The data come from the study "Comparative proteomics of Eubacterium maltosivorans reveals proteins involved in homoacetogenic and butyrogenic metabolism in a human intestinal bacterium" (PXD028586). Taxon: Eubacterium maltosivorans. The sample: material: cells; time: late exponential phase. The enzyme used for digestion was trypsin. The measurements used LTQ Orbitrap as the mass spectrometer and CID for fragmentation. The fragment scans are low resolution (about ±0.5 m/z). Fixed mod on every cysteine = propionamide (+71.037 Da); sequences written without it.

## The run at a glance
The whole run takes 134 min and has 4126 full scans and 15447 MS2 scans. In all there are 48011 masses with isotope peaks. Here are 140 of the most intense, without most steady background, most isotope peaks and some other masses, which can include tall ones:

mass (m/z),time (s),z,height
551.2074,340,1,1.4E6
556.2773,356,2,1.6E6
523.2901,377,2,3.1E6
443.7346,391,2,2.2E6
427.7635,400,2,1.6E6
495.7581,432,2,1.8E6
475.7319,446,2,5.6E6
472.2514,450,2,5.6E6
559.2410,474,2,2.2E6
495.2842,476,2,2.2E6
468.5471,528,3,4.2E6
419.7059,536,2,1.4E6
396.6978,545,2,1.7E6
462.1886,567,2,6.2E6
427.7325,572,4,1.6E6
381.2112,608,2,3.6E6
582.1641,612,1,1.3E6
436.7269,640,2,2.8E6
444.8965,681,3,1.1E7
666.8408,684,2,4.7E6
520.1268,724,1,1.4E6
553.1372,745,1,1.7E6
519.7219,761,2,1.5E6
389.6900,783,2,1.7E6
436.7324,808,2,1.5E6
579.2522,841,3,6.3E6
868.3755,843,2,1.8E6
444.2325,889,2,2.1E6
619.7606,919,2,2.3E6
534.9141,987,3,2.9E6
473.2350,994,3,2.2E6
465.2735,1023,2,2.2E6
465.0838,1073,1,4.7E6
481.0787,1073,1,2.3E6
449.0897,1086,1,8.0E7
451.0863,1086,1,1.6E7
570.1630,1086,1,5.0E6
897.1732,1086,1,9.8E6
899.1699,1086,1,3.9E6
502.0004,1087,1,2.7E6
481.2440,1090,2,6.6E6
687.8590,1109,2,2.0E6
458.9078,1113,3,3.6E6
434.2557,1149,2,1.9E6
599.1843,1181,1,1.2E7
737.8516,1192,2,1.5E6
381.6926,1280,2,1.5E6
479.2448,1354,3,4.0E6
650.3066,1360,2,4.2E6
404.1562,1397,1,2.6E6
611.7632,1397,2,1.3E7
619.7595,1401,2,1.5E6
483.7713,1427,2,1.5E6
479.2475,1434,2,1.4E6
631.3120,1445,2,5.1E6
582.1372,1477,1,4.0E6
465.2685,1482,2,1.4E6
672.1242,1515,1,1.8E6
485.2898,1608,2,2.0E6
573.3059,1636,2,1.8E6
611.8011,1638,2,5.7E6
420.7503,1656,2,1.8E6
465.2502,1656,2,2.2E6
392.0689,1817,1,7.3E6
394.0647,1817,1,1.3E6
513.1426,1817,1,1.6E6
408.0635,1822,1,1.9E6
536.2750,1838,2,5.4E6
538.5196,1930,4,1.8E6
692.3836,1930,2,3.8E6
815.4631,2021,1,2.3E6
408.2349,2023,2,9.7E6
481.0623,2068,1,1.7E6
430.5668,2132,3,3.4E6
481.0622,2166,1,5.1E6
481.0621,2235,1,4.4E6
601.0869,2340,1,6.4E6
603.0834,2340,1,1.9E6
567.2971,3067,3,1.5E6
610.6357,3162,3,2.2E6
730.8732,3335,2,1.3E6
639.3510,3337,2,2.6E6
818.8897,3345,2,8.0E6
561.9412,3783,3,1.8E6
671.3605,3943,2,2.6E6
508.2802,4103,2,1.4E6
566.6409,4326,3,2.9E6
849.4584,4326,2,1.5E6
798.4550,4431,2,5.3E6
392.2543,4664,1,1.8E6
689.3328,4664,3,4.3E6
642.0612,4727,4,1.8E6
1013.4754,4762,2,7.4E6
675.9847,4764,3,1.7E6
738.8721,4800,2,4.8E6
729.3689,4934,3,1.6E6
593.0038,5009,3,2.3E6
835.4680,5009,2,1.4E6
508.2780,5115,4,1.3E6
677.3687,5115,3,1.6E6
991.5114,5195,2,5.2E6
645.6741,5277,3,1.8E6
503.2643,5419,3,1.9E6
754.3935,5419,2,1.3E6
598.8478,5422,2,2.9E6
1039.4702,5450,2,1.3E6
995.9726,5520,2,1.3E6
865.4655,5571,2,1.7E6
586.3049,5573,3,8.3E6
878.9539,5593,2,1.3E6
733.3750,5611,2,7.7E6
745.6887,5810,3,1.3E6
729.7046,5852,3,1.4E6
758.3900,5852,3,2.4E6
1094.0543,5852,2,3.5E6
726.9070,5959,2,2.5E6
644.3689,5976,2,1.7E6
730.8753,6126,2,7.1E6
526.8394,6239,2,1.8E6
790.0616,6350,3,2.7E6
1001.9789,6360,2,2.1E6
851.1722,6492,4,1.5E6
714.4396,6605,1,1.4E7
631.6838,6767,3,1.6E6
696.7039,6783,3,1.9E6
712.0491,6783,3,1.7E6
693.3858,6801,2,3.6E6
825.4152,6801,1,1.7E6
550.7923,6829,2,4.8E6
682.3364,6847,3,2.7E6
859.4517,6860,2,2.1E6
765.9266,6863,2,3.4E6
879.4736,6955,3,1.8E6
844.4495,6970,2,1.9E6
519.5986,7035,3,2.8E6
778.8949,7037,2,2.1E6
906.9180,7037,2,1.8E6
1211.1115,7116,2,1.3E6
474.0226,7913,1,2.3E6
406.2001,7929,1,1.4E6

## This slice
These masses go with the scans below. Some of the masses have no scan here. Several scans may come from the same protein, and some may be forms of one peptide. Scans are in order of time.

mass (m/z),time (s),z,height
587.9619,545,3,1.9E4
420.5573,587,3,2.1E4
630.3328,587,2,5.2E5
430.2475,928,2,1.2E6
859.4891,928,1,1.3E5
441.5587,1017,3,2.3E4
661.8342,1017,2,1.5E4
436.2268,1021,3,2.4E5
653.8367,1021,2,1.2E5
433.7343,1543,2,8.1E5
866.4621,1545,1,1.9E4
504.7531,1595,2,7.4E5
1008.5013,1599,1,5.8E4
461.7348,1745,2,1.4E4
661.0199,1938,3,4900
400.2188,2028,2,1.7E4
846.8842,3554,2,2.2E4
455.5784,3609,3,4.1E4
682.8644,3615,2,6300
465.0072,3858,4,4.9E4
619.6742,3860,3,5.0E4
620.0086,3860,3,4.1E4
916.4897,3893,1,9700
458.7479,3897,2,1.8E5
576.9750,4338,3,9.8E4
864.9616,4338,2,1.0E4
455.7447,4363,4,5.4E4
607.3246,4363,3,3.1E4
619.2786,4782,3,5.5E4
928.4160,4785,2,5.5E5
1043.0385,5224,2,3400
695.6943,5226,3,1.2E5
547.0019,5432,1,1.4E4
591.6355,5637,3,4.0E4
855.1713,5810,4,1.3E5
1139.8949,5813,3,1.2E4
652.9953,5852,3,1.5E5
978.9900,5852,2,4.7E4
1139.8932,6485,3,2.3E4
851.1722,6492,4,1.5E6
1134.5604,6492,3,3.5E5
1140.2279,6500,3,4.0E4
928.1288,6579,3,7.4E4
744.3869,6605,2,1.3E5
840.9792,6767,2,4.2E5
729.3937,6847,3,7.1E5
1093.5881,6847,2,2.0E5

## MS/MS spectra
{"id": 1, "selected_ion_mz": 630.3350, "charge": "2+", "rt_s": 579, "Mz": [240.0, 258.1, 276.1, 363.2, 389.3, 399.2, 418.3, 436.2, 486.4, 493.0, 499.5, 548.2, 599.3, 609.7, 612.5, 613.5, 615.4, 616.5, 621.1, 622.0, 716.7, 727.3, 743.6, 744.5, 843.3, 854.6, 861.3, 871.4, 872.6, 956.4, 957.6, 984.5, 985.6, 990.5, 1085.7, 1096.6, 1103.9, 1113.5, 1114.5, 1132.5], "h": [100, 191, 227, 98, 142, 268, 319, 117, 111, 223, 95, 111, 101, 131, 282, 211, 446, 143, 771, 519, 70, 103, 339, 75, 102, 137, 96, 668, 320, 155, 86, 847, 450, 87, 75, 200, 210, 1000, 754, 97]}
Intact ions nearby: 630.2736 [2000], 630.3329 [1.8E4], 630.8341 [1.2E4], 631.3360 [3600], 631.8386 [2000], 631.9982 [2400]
Plausible peptides:
1. RIESEQQLEK (prob. 0.99)
Protein: Ketol-acid reductoisomerase (NADP(+)) (ilvC, A0A4P9C686)
Interpreted peaks: y2-H2O at 258.1 | y2 at 276.1 | y3 at 389.3 | b3 at 399.2 | b4 at 486.4 | b8 2+ at 493.0 | b5 at 615.4 | b5 13C at 616.5 | p-H2O 2+ at 621.1 | b6 at 743.6 | b6 13C at 744.5 | y7 at 861.3 | b7 at 871.4 | b7 13C at 872.6 | b8 at 984.5 | b8 13C at 985.6 | y8 at 990.5 | b9-NH3 at 1096.6 | b9 at 1113.5 | b9 13C at 1114.5

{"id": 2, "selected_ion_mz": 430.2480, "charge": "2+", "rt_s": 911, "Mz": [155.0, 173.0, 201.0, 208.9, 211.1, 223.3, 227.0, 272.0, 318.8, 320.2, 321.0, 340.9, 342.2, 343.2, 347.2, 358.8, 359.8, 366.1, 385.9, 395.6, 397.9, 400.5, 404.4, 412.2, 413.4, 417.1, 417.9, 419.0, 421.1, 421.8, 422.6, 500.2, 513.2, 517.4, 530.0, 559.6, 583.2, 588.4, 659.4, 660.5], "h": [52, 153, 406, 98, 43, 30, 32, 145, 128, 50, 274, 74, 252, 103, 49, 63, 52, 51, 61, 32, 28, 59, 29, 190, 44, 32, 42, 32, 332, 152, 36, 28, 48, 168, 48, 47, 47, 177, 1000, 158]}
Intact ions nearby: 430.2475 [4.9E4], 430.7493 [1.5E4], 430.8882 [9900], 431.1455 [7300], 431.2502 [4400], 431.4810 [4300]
Plausible peptides:
1. AEAAGLTVK (prob. 0.99)
Protein: Ketol-acid reductoisomerase (NADP(+)) (ilvC, A0A4P9C686)
Interpreted peaks: a2 at 173.0 | b2 at 201.0 | b4 at 343.2 | y3 at 347.2 | p-H2O 2+ at 421.1 | y5-NH3 at 500.2 | b6 at 513.2 | y5 at 517.4 | y6 at 588.4 | y7 at 659.4 | y7 13C at 660.5

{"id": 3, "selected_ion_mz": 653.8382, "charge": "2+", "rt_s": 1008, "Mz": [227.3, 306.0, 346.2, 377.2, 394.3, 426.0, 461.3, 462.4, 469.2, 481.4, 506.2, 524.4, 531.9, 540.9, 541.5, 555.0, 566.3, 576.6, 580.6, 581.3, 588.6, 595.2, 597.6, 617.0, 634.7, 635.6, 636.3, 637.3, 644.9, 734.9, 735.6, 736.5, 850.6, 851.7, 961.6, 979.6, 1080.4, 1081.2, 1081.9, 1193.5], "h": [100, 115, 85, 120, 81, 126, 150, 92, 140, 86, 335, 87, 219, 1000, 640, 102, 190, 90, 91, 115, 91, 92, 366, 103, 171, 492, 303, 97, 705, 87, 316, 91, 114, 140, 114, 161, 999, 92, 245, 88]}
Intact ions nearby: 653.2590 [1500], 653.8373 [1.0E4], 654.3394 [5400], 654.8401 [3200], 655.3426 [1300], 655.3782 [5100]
Plausible peptides:
1. IITEDTKEAMR (prob. 0.99)
Protein: Ketol-acid reductoisomerase (NADP(+)) (ilvC, A0A4P9C686)
Interpreted peaks: b2 at 227.3 | y2 at 306.0 | y3 at 377.2 | y7 2+ at 426.0 | y4 at 506.2 | y9 2+ at 540.9 | y10-H2O 2+ at 588.6 | y10 2+ at 597.6 | y5 at 634.7 | p-H2O 2+ at 644.9 | y6 at 735.6 | y6 13C at 736.5 | y7 at 850.6 | y8-H2O at 961.6 | y8 at 979.6 | y9 at 1080.4 | y9 13C at 1081.2 | y10 at 1193.5

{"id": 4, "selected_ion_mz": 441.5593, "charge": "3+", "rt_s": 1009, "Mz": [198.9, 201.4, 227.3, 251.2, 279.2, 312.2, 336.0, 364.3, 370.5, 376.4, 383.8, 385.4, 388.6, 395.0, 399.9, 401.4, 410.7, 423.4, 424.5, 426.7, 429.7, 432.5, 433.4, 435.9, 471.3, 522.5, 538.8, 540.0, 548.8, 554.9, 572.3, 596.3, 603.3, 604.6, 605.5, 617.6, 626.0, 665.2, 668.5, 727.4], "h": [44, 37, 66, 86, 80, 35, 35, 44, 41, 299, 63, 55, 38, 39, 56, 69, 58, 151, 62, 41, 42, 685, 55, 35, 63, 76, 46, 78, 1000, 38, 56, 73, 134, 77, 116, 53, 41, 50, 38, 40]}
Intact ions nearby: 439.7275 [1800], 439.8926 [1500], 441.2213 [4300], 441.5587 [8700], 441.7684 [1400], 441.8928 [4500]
Compared with scan 3, the neutral mass is about 15.99 Da heavier. The peaks in common include that scan's b2. Shifted by that mass, divided by the ion's charge: scan 3's y4 to 522.5, y9 2+ to 548.8, y10 2+ to 605.5.
Plausible peptides:
1. IITEDTKEAM[Oxidation]R (prob. 0.95)
Protein: Ketol-acid reductoisomerase (NADP(+)) (ilvC, A0A4P9C686)
Interpreted peaks: b2 at 227.3 | y6 3+ at 251.2 | y6 2+ at 376.4 | b7 2+ at 401.4 | y4 at 522.5 | y9 2+ at 548.8 | b5 at 572.3 | y10 2+ at 605.5

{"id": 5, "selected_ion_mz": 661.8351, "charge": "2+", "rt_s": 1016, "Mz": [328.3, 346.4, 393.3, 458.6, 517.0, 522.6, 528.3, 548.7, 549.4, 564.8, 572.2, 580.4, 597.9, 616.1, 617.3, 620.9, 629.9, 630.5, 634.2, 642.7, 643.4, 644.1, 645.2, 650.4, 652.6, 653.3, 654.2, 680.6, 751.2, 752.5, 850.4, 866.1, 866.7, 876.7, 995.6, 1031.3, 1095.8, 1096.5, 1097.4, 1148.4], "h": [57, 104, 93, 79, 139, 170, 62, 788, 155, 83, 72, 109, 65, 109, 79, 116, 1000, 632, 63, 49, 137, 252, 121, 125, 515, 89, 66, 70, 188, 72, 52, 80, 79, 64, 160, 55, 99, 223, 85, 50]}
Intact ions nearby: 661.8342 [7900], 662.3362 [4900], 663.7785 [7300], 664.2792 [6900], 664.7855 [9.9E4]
Same neutral mass as scan 4, at another charge and at about the same time. Shared peaks include scan 4's b5, y4 and y9 2+.
Plausible peptides:
1. IITEDTKEAM[Oxidation]R (prob. 0.99)
Protein: Ketol-acid reductoisomerase (NADP(+)) (ilvC, A0A4P9C686)
Interpreted peaks: b3 at 328.3 | y3 at 393.3 | y4 at 522.6 | y9 2+ at 548.7 | b5 at 572.2 | y5 at 650.4 | p-H2O 2+ at 652.6 | y6 at 751.2 | y7 at 866.7 | y8 at 995.6 | y9 at 1096.5 | y9 13C at 1097.4 | b10 at 1148.4

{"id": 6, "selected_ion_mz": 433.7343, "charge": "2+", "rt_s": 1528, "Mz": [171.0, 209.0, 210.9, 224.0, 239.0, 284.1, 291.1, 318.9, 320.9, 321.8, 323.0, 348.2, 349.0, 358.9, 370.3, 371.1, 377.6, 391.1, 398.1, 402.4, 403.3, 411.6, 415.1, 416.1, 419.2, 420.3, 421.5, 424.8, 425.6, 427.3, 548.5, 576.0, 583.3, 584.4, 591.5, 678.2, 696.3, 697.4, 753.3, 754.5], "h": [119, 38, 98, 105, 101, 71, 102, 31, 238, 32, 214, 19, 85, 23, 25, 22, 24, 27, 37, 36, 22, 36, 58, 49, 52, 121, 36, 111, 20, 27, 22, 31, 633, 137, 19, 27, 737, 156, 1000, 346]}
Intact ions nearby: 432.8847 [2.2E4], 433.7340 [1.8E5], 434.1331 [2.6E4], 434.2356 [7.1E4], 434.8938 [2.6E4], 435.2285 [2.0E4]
Plausible peptides:
1. IGLYEGSK (prob. 0.99)
Protein: Ketol-acid reductoisomerase (NADP(+)) (ilvC, A0A4P9C686)
Interpreted peaks: b2 at 171.0 | b3 at 284.1 | y3 at 291.1 | y6 2+ at 349.0 | a4 at 419.2 | y4 at 420.3 | y4 13C at 421.5 | p-H2O 2+ at 424.8 | y5 at 583.3 | y5 13C at 584.4 | y6 at 696.3 | y6 13C at 697.4 | y7 at 753.3 | y7 13C at 754.5

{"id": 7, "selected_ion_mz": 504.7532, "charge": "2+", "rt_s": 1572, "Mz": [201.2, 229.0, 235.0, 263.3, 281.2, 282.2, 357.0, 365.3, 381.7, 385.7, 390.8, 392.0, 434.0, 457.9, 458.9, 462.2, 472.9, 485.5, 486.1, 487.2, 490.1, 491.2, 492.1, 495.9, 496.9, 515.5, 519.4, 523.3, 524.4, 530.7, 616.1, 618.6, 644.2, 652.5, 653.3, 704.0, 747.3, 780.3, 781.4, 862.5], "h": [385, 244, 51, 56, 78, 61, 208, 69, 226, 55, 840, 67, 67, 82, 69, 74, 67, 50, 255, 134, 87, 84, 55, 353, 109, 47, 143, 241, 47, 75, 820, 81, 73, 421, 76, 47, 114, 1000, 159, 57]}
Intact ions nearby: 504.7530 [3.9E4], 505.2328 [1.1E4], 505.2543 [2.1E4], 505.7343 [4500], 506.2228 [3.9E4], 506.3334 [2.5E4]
Plausible peptides:
1. DIQEGTFAK (prob. 0.99)
Protein: Ketol-acid reductoisomerase (NADP(+)) (ilvC, A0A4P9C686)
Interpreted peaks: a2 at 201.2 | b2 at 229.0 | b3 at 357.0 | y7-H2O 2+ at 381.7 | y7 2+ at 390.8 | b4 at 486.1 | p-H2O 2+ at 495.9 | y5 at 523.3 | y5 13C at 524.4 | b6 at 644.2 | y6 at 652.5 | y6 13C at 653.3 | y7 at 780.3 | y7 13C at 781.4

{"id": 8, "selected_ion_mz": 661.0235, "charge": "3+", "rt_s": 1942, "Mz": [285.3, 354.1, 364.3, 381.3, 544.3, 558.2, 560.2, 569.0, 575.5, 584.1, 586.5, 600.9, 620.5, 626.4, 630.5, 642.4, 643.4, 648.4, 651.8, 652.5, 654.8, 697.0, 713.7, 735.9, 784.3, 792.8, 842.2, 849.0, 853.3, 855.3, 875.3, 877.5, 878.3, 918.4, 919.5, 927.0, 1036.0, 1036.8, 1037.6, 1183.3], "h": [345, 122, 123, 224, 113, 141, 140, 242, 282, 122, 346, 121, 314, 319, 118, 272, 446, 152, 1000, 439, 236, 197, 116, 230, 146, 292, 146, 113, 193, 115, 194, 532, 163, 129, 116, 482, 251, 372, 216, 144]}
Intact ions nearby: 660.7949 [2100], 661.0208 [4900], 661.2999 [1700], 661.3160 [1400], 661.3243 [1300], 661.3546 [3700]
Plausible peptides:
1. KVAVIGYGSQGHAHALNMK (prob. 0.99)
Protein: Ketol-acid reductoisomerase (NADP(+)) (ilvC, A0A4P9C686)
Interpreted peaks: b4-NH3 at 381.3 | b17 3+ at 569.0 | y14 2+ at 735.9 | y7 at 784.3 | y15 2+ at 792.8 | y16 2+ at 842.2 | y17 2+ at 877.5 | y18 2+ at 927.0

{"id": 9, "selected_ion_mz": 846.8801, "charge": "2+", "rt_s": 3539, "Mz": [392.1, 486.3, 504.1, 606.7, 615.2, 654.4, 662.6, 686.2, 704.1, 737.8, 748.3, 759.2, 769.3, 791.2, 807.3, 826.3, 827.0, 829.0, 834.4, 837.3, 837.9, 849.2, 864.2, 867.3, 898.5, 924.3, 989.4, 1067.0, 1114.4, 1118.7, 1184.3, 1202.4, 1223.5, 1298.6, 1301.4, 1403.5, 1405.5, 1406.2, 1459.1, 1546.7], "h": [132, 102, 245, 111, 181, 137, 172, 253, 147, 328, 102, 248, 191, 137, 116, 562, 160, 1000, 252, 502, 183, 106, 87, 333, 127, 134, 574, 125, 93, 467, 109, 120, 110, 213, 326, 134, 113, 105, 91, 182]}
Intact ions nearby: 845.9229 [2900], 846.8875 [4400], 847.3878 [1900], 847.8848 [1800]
Plausible peptides:
1. SISDTAEYGDYVTGSK (prob. 0.99)
Protein: Ketol-acid reductoisomerase (NADP(+)) (ilvC, A0A4P9C686)
Interpreted peaks: y4 at 392.1 | b5-H2O or y9-H2O 2+ at 486.3 | b5 at 504.1 | y6 at 654.4 | b7-H2O at 686.2 | b7 at 704.1 | y14-H2O 2+ at 737.8 | y7 at 769.3 | y8 at 826.3 | p-H2O 2+ at 837.9 | b8-H2O at 849.2 | b8 at 867.3 | b9 at 924.3 | y9 at 989.4 | y10 at 1118.7 | b11-H2O at 1184.3 | b11 at 1202.4 | b12 at 1301.4 | y13 at 1405.5 | b15 at 1546.7

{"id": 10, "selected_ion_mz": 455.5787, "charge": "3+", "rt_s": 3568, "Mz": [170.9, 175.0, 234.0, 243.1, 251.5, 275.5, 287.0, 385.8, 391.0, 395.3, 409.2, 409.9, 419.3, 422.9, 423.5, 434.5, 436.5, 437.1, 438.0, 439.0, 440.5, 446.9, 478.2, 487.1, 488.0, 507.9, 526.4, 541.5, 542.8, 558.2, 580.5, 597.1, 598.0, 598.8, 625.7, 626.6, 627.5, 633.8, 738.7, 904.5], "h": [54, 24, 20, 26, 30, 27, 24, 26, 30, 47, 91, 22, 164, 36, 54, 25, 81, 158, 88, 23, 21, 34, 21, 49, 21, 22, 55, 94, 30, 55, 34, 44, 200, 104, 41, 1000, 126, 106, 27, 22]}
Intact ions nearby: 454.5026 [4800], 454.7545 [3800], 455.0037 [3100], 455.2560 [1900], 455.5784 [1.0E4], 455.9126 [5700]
Plausible peptides:
1. IGLYEGSKSWPK (prob. 0.90)
Protein: Ketol-acid reductoisomerase (NADP(+)) (ilvC, A0A4P9C686)
Interpreted peaks: y7 2+ at 395.3 | a4 at 419.3 | y9 2+ at 541.5 | y10 2+ at 598.0 | y11 2+ at 626.6

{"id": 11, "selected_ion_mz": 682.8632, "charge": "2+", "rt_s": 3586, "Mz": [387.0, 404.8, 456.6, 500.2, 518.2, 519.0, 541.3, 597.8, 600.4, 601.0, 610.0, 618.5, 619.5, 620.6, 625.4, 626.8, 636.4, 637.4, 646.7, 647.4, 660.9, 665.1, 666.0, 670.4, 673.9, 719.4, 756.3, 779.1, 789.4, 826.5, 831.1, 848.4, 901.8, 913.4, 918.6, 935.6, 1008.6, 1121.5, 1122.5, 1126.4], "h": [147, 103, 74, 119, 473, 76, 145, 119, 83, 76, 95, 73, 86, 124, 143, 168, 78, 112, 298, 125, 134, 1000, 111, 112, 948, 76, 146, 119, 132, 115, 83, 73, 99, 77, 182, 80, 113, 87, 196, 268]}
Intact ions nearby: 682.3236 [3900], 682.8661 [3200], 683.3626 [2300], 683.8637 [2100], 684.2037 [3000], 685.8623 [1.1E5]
Plausible peptides:
1. IGLYEGSKSWPK (prob. 0.99)
Protein: Ketol-acid reductoisomerase (NADP(+)) (ilvC, A0A4P9C686)
Interpreted peaks: y4-NH3 at 500.2 | y9 2+ at 541.3 | y10 2+ at 597.8 | b11 2+ at 610.0 | p-H2O 2+ at 673.9 | y7 at 789.4 | b8 at 848.4 | b9 at 935.6 | b10 at 1121.5

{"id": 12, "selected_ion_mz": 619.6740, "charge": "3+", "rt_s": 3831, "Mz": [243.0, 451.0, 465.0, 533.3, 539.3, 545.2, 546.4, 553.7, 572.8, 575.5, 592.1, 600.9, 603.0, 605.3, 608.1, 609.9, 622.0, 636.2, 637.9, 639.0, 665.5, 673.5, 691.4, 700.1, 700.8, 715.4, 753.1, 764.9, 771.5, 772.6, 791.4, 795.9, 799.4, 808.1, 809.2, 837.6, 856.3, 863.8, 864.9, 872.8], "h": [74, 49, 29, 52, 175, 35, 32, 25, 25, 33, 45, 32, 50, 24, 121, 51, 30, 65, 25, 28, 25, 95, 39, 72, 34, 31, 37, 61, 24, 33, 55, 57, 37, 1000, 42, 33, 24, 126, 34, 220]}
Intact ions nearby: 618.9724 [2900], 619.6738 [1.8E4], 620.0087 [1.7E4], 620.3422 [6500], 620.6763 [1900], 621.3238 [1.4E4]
Plausible peptides:
1. IESEQQLEKVGAELRK (prob. 0.99)
Protein: Ketol-acid reductoisomerase (NADP(+)) (ilvC, A0A4P9C686)
Interpreted peaks: b2 at 243.0 | y14 3+ at 539.3 | y4 at 545.2 | y6 at 673.5 | y12 2+ at 700.1 | b6 at 715.4 | y14 2+ at 808.1 | y15-H2O 2+ or y15-NH3 2+ at 863.8 | y15 2+ at 872.8

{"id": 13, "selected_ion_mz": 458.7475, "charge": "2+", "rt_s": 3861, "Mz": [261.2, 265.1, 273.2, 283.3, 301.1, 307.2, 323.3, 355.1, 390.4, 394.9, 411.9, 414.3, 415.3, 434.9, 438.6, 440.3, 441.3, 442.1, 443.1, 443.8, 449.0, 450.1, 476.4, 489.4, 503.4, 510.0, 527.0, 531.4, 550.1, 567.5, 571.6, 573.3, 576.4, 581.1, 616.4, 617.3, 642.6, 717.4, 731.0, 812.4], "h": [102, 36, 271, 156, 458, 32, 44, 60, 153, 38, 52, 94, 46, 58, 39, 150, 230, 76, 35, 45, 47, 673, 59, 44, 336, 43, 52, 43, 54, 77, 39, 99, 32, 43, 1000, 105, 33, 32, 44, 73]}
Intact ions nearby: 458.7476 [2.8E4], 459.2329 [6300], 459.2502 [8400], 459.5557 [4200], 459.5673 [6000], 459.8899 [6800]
Plausible peptides:
1. NWLLENK (prob. 0.95)
Protein: Ketol-acid reductoisomerase (NADP(+)) (ilvC, A0A4P9C686)
Interpreted peaks: y2 at 261.2 | a2 at 273.2 | b2-H2O at 283.3 | b2 at 301.1 | y3 at 390.4 | b3 at 414.3 | p-H2O 2+ at 450.1 | y4 at 503.4 | y5 at 616.4 | y5 13C at 617.3

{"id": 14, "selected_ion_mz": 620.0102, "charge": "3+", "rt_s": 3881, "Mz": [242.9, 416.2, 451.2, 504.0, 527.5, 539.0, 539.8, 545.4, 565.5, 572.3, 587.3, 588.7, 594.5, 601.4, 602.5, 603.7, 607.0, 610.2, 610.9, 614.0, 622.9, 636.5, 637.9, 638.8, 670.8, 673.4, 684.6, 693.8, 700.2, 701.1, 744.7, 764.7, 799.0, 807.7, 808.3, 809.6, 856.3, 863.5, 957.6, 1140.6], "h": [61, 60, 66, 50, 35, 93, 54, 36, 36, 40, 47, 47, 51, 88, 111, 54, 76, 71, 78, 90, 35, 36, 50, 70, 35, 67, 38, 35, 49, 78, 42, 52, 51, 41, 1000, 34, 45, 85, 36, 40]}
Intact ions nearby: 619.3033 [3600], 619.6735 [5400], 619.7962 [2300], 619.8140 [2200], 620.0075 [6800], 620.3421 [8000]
Plausible peptides:
1. IESEQQLEKVGAELRK isolated at M+1 (prob. 0.85)
2. IESEQQ[Deamidated]LEKVGAELRK (prob. 0.10)
The 1 Da shift has two readings: isotope or deamidation.
Protein: Ketol-acid reductoisomerase (NADP(+)) (ilvC, A0A4P9C686)
Interpreted peaks for the leading candidate: b2 at 242.9 | y3 at 416.2 | y14 3+ at 539.0 | y4 at 545.4 | b5 at 587.3 | p-H2O 3+ at 614.0 | y6 at 673.4 | y13 2+ at 764.7 | y14 2+ at 808.3 | y15-H2O 2+ at 863.5 | b8 at 957.6

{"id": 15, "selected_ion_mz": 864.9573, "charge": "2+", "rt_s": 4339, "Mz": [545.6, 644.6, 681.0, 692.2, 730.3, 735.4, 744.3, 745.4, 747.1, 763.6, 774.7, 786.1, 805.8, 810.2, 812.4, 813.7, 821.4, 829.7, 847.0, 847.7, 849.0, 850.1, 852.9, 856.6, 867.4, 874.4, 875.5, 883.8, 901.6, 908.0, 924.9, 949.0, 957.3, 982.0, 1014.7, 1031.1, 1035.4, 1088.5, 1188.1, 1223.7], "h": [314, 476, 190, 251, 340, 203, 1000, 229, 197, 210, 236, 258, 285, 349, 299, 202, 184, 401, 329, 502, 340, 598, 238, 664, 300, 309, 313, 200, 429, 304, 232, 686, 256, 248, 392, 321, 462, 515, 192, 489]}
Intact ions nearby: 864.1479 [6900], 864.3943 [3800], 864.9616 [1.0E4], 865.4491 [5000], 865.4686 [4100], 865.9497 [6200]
Plausible peptides:
1. IESEQQLEKVGAELR (prob. 0.90)
Protein: Ketol-acid reductoisomerase (NADP(+)) (ilvC, A0A4P9C686)
Interpreted peaks: y5 at 545.6 | y6 at 644.6 | y13 2+ at 744.3 | y8 at 901.6 | y9 at 1014.7 | b11-H2O at 1223.7

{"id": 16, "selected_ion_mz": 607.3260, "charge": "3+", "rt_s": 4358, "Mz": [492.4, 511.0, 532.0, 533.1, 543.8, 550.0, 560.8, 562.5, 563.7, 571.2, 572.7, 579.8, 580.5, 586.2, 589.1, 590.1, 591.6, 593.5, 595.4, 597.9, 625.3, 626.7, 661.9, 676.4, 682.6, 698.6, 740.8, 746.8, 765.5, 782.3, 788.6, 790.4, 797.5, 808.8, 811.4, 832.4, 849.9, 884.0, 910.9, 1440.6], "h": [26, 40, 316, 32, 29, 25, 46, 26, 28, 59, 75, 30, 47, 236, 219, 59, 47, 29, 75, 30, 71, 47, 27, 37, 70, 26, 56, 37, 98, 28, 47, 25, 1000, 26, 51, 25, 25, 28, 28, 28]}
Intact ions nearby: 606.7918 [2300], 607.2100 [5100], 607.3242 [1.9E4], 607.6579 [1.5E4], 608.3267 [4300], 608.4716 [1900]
Plausible peptides:
1. IITEDTKEAM[Oxidation]REVLR (prob. 0.90)
Protein: Ketol-acid reductoisomerase (NADP(+)) (ilvC, A0A4P9C686)
Interpreted peaks: y13 3+ at 532.0 | y11 2+ at 682.6 | y13 2+ at 797.5

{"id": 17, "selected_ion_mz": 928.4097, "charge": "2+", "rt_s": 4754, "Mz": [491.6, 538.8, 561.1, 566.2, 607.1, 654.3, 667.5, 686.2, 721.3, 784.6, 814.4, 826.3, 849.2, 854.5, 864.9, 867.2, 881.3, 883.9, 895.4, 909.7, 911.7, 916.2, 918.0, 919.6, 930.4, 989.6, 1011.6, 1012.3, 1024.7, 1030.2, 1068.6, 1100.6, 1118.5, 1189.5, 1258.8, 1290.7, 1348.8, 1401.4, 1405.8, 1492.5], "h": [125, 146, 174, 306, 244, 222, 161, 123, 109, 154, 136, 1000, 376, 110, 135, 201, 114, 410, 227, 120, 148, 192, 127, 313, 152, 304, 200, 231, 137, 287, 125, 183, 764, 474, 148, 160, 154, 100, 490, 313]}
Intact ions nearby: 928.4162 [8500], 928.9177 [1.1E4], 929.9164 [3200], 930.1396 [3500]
Compared with scan 9, the neutral mass is about 163.06 Da heavier. The peaks in common include scan 9's y6, y8, y9, y10 and y13. Shifted by that mass: scan 9's b5 to 667.5 (b6 here), b7 to 867.2 (b8 here), b8 to 1030.2 (b9 here).
Plausible peptides:
1. YSISDTAEYGDYVTGSK (prob. 0.99)
Protein: Ketol-acid reductoisomerase (NADP(+)) (ilvC, A0A4P9C686)
Interpreted peaks: b5 at 566.2 | y6 at 654.3 | b6 at 667.5 | y8 at 826.3 | b8 at 867.2 | p-H2O 2+ at 919.6 | y9 at 989.6 | b9-H2O at 1012.3 | b9 at 1030.2 | y10 at 1118.5 | y11 at 1189.5 | y12 at 1290.7 | y13 at 1405.8 | y14 at 1492.5

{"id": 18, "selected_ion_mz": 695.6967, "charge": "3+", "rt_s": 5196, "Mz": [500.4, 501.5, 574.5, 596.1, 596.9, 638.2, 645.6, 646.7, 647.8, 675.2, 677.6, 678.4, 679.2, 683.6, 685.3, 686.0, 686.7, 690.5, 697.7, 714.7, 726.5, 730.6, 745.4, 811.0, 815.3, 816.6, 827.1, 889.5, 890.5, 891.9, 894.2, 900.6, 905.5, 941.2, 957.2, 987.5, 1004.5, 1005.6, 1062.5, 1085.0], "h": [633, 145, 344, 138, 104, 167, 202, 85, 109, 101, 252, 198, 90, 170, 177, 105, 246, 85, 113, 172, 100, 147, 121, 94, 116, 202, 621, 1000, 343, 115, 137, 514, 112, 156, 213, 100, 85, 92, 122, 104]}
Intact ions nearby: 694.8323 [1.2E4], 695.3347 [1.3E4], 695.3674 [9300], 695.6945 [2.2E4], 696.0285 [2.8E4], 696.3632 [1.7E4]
Plausible peptides:
1. ATLFYDKDCNLGLLDGKK (prob. 0.90)
Protein: Ketol-acid reductoisomerase (NADP(+)) (ilvC, A0A4P9C686)
Interpreted peaks: b5 at 596.1 | y13 2+ at 745.4 | y14 2+ at 827.1 | y15 2+ at 900.6

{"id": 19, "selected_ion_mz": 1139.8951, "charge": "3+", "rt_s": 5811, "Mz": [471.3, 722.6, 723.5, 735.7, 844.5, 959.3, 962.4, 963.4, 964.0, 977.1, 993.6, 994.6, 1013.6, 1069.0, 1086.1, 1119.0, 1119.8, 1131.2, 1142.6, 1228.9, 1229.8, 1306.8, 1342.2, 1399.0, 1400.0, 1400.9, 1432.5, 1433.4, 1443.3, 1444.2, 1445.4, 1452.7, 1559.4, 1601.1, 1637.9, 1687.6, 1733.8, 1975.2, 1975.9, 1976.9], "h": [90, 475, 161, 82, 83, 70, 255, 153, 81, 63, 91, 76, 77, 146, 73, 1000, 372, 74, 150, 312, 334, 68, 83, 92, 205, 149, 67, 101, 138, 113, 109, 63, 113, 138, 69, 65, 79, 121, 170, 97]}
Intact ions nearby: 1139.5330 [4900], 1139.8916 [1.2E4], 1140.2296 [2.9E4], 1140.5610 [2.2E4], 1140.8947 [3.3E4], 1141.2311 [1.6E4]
Plausible peptides:
1. SQFEKGEGVPM[Oxidation]LIAVEQDPSGNTHDIGLAYAK (prob. 0.90)
Protein: Ketol-acid reductoisomerase (NADP(+)) (ilvC, A0A4P9C686)
Interpreted peaks: y14 2+ at 722.6 | y7 at 735.7 | b9 at 962.4 | b9 13C at 963.4 | y19 2+ at 993.6 | y23 2+ at 1228.9 | y25 2+ at 1306.8 | b25 2+ at 1342.2 | b26 2+ at 1399.0 | y27 2+ at 1400.0 | b30 2+ at 1601.1 | b18 at 1975.2

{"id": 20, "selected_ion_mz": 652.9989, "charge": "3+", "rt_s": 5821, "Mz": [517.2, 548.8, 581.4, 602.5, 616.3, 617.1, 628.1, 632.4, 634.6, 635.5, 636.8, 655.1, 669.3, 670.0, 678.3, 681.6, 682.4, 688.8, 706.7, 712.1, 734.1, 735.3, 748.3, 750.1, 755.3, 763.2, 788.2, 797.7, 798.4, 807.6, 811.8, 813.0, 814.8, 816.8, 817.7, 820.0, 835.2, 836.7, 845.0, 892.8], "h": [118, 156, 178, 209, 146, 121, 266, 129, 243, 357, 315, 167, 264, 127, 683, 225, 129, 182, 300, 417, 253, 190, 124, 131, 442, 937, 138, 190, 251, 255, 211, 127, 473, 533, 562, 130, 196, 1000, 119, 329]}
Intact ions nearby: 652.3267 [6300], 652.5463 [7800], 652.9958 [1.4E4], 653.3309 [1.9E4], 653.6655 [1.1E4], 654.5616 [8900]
Relative to scan 18, this peptide measures about 128.09 Da lighter. Shifted by that mass, divided by the ion's charge: scan 18's y13 2+ to 681.6 (y12 2+ here), y14 2+ to 763.2 (y13 2+ here), y15 2+ to 836.7 (y14 2+ here).
Plausible peptides:
1. ATLFYDKDCNLGLLDGK (prob. 0.90)
Protein: Ketol-acid reductoisomerase (NADP(+)) (ilvC, A0A4P9C686)
Interpreted peaks: y6 at 602.5 | b11 2+ at 678.3 | y12 2+ at 681.6 | b12 2+ at 706.7 | y13 2+ at 763.2 | b14 2+ at 820.0 | y14 2+ at 836.7 | y15 2+ at 892.8

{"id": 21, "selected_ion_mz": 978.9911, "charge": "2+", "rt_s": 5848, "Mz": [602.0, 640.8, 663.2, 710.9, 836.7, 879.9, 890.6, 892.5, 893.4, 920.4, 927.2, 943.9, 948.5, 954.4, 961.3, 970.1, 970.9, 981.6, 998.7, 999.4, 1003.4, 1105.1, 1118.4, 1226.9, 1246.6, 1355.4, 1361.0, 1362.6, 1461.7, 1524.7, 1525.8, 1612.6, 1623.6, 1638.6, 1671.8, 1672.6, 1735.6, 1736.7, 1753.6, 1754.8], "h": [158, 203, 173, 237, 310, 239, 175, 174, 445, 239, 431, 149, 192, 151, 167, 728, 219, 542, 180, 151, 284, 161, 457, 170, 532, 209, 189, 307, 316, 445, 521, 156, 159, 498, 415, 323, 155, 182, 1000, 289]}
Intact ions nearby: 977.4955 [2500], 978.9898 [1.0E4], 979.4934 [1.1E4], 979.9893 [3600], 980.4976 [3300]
Plausible peptides:
1. ATLFYDKDCNLGLLDGK (prob. 0.99)
Protein: Ketol-acid reductoisomerase (NADP(+)) (ilvC, A0A4P9C686)
Interpreted peaks: y6 at 602.0 | y14 2+ at 836.7 | y15 2+ at 893.4 | y16 2+ at 943.9 | b8 at 954.4 | p-H2O 2+ at 970.1 | y9 at 1003.4 | y10 at 1118.4 | y11 at 1246.6 | b11 at 1355.4 | y13 at 1524.7 | b13 at 1525.8 | b14 at 1638.6 | y14 at 1671.8 | b15-H2O at 1735.6 | b15-NH3 at 1736.7 | b15 at 1753.6 | b15 13C at 1754.8

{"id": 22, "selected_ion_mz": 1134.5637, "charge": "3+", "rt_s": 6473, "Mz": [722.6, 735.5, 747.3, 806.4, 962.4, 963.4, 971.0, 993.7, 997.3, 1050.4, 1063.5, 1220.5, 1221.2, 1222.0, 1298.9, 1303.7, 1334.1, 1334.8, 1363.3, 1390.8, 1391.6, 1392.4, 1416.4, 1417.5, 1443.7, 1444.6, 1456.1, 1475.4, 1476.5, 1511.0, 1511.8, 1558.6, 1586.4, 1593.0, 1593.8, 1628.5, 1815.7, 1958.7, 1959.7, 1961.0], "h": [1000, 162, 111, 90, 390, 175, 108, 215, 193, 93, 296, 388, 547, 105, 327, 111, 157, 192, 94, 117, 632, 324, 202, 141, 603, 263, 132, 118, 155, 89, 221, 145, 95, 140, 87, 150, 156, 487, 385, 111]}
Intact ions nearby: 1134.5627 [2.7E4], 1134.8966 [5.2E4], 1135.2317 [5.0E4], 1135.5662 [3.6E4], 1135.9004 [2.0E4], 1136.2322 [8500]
Compared with scan 19, this peptide measures about 15.99 Da lighter. Recurring here: scan 19's b9, y14 2+ and y19 2+. Shifted by that mass, divided by the ion's charge: that scan's b25 2+ to 1334.1, b26 2+ to 1390.8, b30 2+ to 1593.0, y23 2+ to 1220.5, y25 2+ to 1298.9.
Plausible peptides:
1. SQFEKGEGVPMLIAVEQDPSGNTHDIGLAYAK (prob. 0.99)
Protein: Ketol-acid reductoisomerase (NADP(+)) (ilvC, A0A4P9C686)
Interpreted peaks: y14 2+ at 722.6 | y7 or b14-H2O 2+ at 735.5 | b7 at 806.4 | b9 at 962.4 | b9 13C at 963.4 | b18-H2O 2+ or y28 3+ at 971.0 | y19 2+ at 993.7 | y20 2+ at 1050.4 | y23 2+ at 1220.5 | y25 2+ at 1298.9 | b25 2+ at 1334.1 | y26 2+ at 1363.3 | b26 2+ at 1390.8 | y27 2+ at 1391.6 | y14 at 1443.7 | y14 13C at 1444.6 | y28 2+ at 1456.1 | b29 2+ at 1511.0 | y15 at 1558.6 | b30 2+ at 1593.0 | b31 2+ at 1628.5 | y17 at 1815.7

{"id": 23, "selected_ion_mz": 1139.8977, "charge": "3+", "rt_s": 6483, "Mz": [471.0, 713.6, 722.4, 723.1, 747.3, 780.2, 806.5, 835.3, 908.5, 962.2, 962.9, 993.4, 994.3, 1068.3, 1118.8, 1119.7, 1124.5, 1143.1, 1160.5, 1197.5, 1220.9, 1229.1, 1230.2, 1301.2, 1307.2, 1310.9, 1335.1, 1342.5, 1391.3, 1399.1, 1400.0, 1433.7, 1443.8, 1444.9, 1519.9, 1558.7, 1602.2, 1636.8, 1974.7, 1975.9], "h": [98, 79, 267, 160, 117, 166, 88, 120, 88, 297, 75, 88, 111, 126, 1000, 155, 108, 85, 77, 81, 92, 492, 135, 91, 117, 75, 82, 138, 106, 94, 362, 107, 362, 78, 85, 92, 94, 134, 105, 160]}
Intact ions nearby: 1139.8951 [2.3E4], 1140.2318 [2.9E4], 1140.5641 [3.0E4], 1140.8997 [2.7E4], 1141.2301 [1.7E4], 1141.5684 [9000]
Same precursor as scan 19, but 11 min later. Recurring here: that scan's b9, b25 2+, y14 2+, y19 2+ and y27 2+.
Plausible peptides:
1. SQFEKGEGVPM[Oxidation]LIAVEQDPSGNTHDIGLAYAK (prob. 0.90)
Protein: Ketol-acid reductoisomerase (NADP(+)) (ilvC, A0A4P9C686)
Interpreted peaks: y14 2+ at 722.4 | y15 2+ at 780.2 | y17 2+ at 908.5 | b9 at 962.2 | y19 2+ at 993.4 | y30 3+ at 1068.3 | b25 2+ at 1342.5 | y27 2+ at 1400.0 | y14 at 1443.8 | y14 13C at 1444.9 | y15 at 1558.7 | y30 2+ at 1602.2 | b18 at 1974.7

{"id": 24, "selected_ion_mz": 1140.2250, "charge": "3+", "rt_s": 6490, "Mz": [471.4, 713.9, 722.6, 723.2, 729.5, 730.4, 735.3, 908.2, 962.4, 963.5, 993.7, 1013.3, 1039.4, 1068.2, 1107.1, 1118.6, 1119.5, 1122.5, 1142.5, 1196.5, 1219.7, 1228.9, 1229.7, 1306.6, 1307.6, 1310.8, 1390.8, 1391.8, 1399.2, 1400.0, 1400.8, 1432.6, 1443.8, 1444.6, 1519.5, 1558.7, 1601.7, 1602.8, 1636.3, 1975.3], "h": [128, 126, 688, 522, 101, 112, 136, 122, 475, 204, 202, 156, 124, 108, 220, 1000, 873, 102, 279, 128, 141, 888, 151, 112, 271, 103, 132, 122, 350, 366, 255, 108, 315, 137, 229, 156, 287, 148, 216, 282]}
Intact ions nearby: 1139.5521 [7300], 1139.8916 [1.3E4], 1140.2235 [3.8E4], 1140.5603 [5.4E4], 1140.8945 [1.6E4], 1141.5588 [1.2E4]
Plausible peptides:
1. SQFEKGEGVPM[Oxidation]LIAVEQDPSGNTHDIGLAYAK isolated at M+1 (prob. 0.75)
2. SQFEKGEGVPM[Oxidation]LIAVEQ[Deamidated]DPSGNTHDIGLAYAK (prob. 0.05)
Protein: Ketol-acid reductoisomerase (NADP(+)) (ilvC, A0A4P9C686)
Interpreted peaks for the leading candidate: y14 2+ at 722.6 | y7 at 735.3 | y17 2+ at 908.2 | b9 at 962.4 | b9 13C at 963.5 | y19 2+ at 993.7 | b29 3+ or y29-H2O 3+ at 1013.3 | y23-H2O 2+ at 1219.7 | y23 2+ at 1228.9 | y25 2+ at 1306.6 | y27 2+ at 1400.0 | b13 at 1432.6 | y14 at 1443.8 | y14 13C at 1444.6 | b29 2+ or y29-H2O 2+ at 1519.5 | y15 at 1558.7 | y30 2+ at 1601.7 | b31 2+ at 1636.3

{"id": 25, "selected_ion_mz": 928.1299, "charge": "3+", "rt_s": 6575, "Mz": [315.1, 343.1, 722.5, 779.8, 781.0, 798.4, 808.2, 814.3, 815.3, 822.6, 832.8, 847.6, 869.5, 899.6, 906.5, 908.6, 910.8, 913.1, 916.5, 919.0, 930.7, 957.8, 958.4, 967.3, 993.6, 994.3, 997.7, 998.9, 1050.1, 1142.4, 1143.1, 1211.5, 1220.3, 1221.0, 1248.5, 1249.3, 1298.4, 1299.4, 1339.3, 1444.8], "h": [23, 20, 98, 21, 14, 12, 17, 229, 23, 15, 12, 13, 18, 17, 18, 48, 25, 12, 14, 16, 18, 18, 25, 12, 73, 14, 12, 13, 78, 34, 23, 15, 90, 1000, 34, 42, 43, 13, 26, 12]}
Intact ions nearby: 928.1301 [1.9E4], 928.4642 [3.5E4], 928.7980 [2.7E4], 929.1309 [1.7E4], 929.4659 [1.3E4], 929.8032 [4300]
Compared with scan 22, the neutral mass is about 619.30 Da lighter. Shared peaks include that scan's y14 2+, y19 2+, y20 2+ and y23 2+. Shifted by that mass: that scan's b9 to 343.1 (b4 here).
Plausible peptides:
1. GEGVPMLIAVEQDPSGNTHDIGLAYAK (prob. 0.90)
Protein: Ketol-acid reductoisomerase (NADP(+)) (ilvC, A0A4P9C686)
Interpreted peaks: b4 at 343.1 | y14 2+ at 722.5 | y15 2+ at 779.8 | y23 3+ at 814.3 | y17 2+ at 908.6 | y19 2+ at 993.6 | y20 2+ at 1050.1 | y23 2+ at 1221.0

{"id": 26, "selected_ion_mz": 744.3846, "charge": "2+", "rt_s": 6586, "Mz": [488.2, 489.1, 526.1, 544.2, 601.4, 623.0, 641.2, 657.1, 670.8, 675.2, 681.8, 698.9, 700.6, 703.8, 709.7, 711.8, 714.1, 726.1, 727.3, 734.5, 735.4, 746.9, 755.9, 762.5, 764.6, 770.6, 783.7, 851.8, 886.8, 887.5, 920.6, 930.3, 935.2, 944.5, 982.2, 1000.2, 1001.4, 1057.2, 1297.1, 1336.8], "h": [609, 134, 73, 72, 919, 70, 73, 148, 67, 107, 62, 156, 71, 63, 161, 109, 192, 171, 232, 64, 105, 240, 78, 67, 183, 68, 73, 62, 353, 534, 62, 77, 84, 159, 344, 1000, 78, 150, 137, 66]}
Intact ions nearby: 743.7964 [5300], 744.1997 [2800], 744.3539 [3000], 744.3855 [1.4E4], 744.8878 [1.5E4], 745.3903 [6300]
Plausible peptides:
1. ESDVIMVLLPDEK (prob. 0.99)
Protein: Ketol-acid reductoisomerase (NADP(+)) (ilvC, A0A4P9C686)
Interpreted peaks: y4 at 488.2 | y4 13C at 489.1 | b5-H2O at 526.1 | b5 at 544.2 | y5 at 601.4 | b6-H2O at 657.1 | y12-H2O 2+ at 670.8 | b6 at 675.2 | y6 at 714.1 | p-H2O 2+ at 735.4 | b8 at 887.5 | y8 at 944.5

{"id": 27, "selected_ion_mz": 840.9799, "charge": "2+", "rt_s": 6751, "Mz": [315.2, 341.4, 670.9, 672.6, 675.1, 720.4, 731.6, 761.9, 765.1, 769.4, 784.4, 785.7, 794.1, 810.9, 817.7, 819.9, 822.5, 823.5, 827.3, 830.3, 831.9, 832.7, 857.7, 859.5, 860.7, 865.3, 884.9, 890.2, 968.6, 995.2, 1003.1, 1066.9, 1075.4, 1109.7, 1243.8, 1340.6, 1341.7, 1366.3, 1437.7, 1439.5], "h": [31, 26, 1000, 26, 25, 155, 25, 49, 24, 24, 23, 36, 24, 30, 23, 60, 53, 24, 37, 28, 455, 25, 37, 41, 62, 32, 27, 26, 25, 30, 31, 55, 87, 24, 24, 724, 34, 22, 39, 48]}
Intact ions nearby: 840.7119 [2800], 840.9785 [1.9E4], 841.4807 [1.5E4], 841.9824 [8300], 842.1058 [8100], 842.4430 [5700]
Plausible peptides:
1. QIVPPAGVNVFMIAPK (prob. 0.90)
Protein: Ketol-acid reductoisomerase (NADP(+)) (ilvC, A0A4P9C686)
Interpreted peaks: y3 at 315.2 | y13 2+ at 670.9 | y14 2+ at 720.4 | p-H2O 2+ at 831.9 | b9-NH3 at 859.5 | y10 at 1075.4 | y12 at 1243.8 | y13 at 1340.6 | y13 13C at 1341.7 | b14 at 1437.7

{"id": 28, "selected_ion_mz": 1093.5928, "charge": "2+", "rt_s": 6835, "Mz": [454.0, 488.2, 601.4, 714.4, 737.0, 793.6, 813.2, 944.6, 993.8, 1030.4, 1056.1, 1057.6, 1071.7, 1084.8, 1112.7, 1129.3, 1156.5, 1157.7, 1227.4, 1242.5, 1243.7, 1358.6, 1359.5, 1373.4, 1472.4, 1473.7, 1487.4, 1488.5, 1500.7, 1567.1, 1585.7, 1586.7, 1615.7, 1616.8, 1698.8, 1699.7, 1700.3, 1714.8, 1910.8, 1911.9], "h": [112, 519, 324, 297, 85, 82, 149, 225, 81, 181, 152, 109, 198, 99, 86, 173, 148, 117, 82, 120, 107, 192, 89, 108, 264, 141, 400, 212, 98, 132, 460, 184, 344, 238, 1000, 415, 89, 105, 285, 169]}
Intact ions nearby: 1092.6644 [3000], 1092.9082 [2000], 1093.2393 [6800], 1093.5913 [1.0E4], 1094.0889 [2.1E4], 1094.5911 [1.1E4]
Compared with scan 26, the neutral mass is about 698.42 Da heavier. The peaks in common include that scan's y4, y5, y6 and y8. Shifted by that mass: scan 26's b5 to 1242.5 (b12 here), b6 to 1373.4 (b13 here), b8 to 1585.7 (b15 here).
Plausible peptides:
1. TVAEAVKESDVIMVLLPDEK (prob. 0.99)
Protein: Ketol-acid reductoisomerase (NADP(+)) (ilvC, A0A4P9C686)
Interpreted peaks: b5-H2O at 454.0 | y4 at 488.2 | y5 at 601.4 | y6 at 714.4 | b14 2+ at 737.0 | b15 2+ at 793.6 | y7 at 813.2 | y8 at 944.6 | y18 2+ at 993.8 | b10 at 1030.4 | y9 at 1057.6 | b11 at 1129.3 | y10 at 1156.5 | y10 13C at 1157.7 | b12 at 1242.5 | b12 13C at 1243.7 | y12 at 1358.6 | y12 13C at 1359.5 | b13 at 1373.4 | b14 at 1472.4 | y13 at 1487.4 | y13 13C at 1488.5 | b15 at 1585.7 | b15 13C at 1586.7 | y14 at 1615.7 | y14 13C at 1616.8 | b16 at 1698.8 | b16 13C at 1699.7 | y15 at 1714.8 | b18 at 1910.8 | b18 13C at 1911.9

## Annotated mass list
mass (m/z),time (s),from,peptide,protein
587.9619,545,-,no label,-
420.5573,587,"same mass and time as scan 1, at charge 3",RIESEQQLEK,ilvC
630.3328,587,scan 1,RIESEQQLEK,ilvC
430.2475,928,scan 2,AEAAGLTVK,ilvC
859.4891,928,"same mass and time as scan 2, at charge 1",AEAAGLTVK,ilvC
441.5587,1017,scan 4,IITEDTKEAM[Oxidation]R,ilvC
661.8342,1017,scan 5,IITEDTKEAM[Oxidation]R,ilvC
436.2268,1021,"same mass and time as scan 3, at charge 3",IITEDTKEAMR,ilvC
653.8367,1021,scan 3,IITEDTKEAMR,ilvC
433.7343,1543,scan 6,IGLYEGSK,ilvC
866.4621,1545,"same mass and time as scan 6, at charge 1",IGLYEGSK,ilvC
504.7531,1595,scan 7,DIQEGTFAK,ilvC
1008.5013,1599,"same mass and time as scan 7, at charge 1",DIQEGTFAK,ilvC
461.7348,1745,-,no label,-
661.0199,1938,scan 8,KVAVIGYGSQGHAHALNMK,ilvC
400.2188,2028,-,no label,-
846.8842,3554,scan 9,SISDTAEYGDYVTGSK,ilvC
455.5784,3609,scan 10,IGLYEGSKSWPK,ilvC
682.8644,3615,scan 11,IGLYEGSKSWPK,ilvC
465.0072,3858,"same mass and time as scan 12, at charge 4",IESEQQLEKVGAELRK,ilvC
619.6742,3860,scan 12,IESEQQLEKVGAELRK,ilvC
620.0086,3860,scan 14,IESEQQLEKVGAELRK isolated at M+1,ilvC
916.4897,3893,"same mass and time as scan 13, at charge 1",NWLLENK,ilvC
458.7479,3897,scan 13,NWLLENK,ilvC
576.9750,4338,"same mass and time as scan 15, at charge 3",IESEQQLEKVGAELR,ilvC
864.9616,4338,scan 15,IESEQQLEKVGAELR,ilvC
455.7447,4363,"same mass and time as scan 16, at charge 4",IITEDTKEAM[Oxidation]REVLR,ilvC
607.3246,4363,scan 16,IITEDTKEAM[Oxidation]REVLR,ilvC
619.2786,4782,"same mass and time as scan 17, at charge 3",YSISDTAEYGDYVTGSK,ilvC
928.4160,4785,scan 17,YSISDTAEYGDYVTGSK,ilvC
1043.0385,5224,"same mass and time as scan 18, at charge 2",ATLFYDKDCNLGLLDGKK,ilvC
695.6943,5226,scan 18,ATLFYDKDCNLGLLDGKK,ilvC
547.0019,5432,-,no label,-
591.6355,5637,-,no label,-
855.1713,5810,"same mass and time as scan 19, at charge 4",SQFEKGEGVPM[Oxidation]LIAVEQDPSGNTHDIGLAYAK,ilvC
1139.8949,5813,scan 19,SQFEKGEGVPM[Oxidation]LIAVEQDPSGNTHDIGLAYAK,ilvC
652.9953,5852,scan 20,ATLFYDKDCNLGLLDGK,ilvC
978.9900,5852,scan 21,ATLFYDKDCNLGLLDGK,ilvC
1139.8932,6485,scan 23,SQFEKGEGVPM[Oxidation]LIAVEQDPSGNTHDIGLAYAK,ilvC
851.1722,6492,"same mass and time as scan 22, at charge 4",SQFEKGEGVPMLIAVEQDPSGNTHDIGLAYAK,ilvC
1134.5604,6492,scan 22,SQFEKGEGVPMLIAVEQDPSGNTHDIGLAYAK,ilvC
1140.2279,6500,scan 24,SQFEKGEGVPM[Oxidation]LIAVEQDPSGNTHDIGLAYAK isolated at M+1 (modification uncertain),ilvC
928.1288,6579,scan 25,GEGVPMLIAVEQDPSGNTHDIGLAYAK,ilvC
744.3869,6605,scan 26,ESDVIMVLLPDEK,ilvC
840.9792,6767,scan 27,QIVPPAGVNVFMIAPK,ilvC
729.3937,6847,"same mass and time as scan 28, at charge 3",TVAEAVKESDVIMVLLPDEK,ilvC
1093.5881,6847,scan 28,TVAEAVKESDVIMVLLPDEK,ilvC

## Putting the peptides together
- Scans 1, 2, 3, 4, 5, 6, 7, 8, 9, 10, 11, 12, 13, 14, 15, 16, 17, 18, 19, 20, 21, 22, 23, 24, 25, 26, 27 and 28: 20 peptides of Ketol-acid reductoisomerase (NADP(+)) (ilvC, A0A4P9C686). These scans cover residues 2-37, 45-85, 116-131, 139-170, 249-296 and 307-323 of its 329 residues.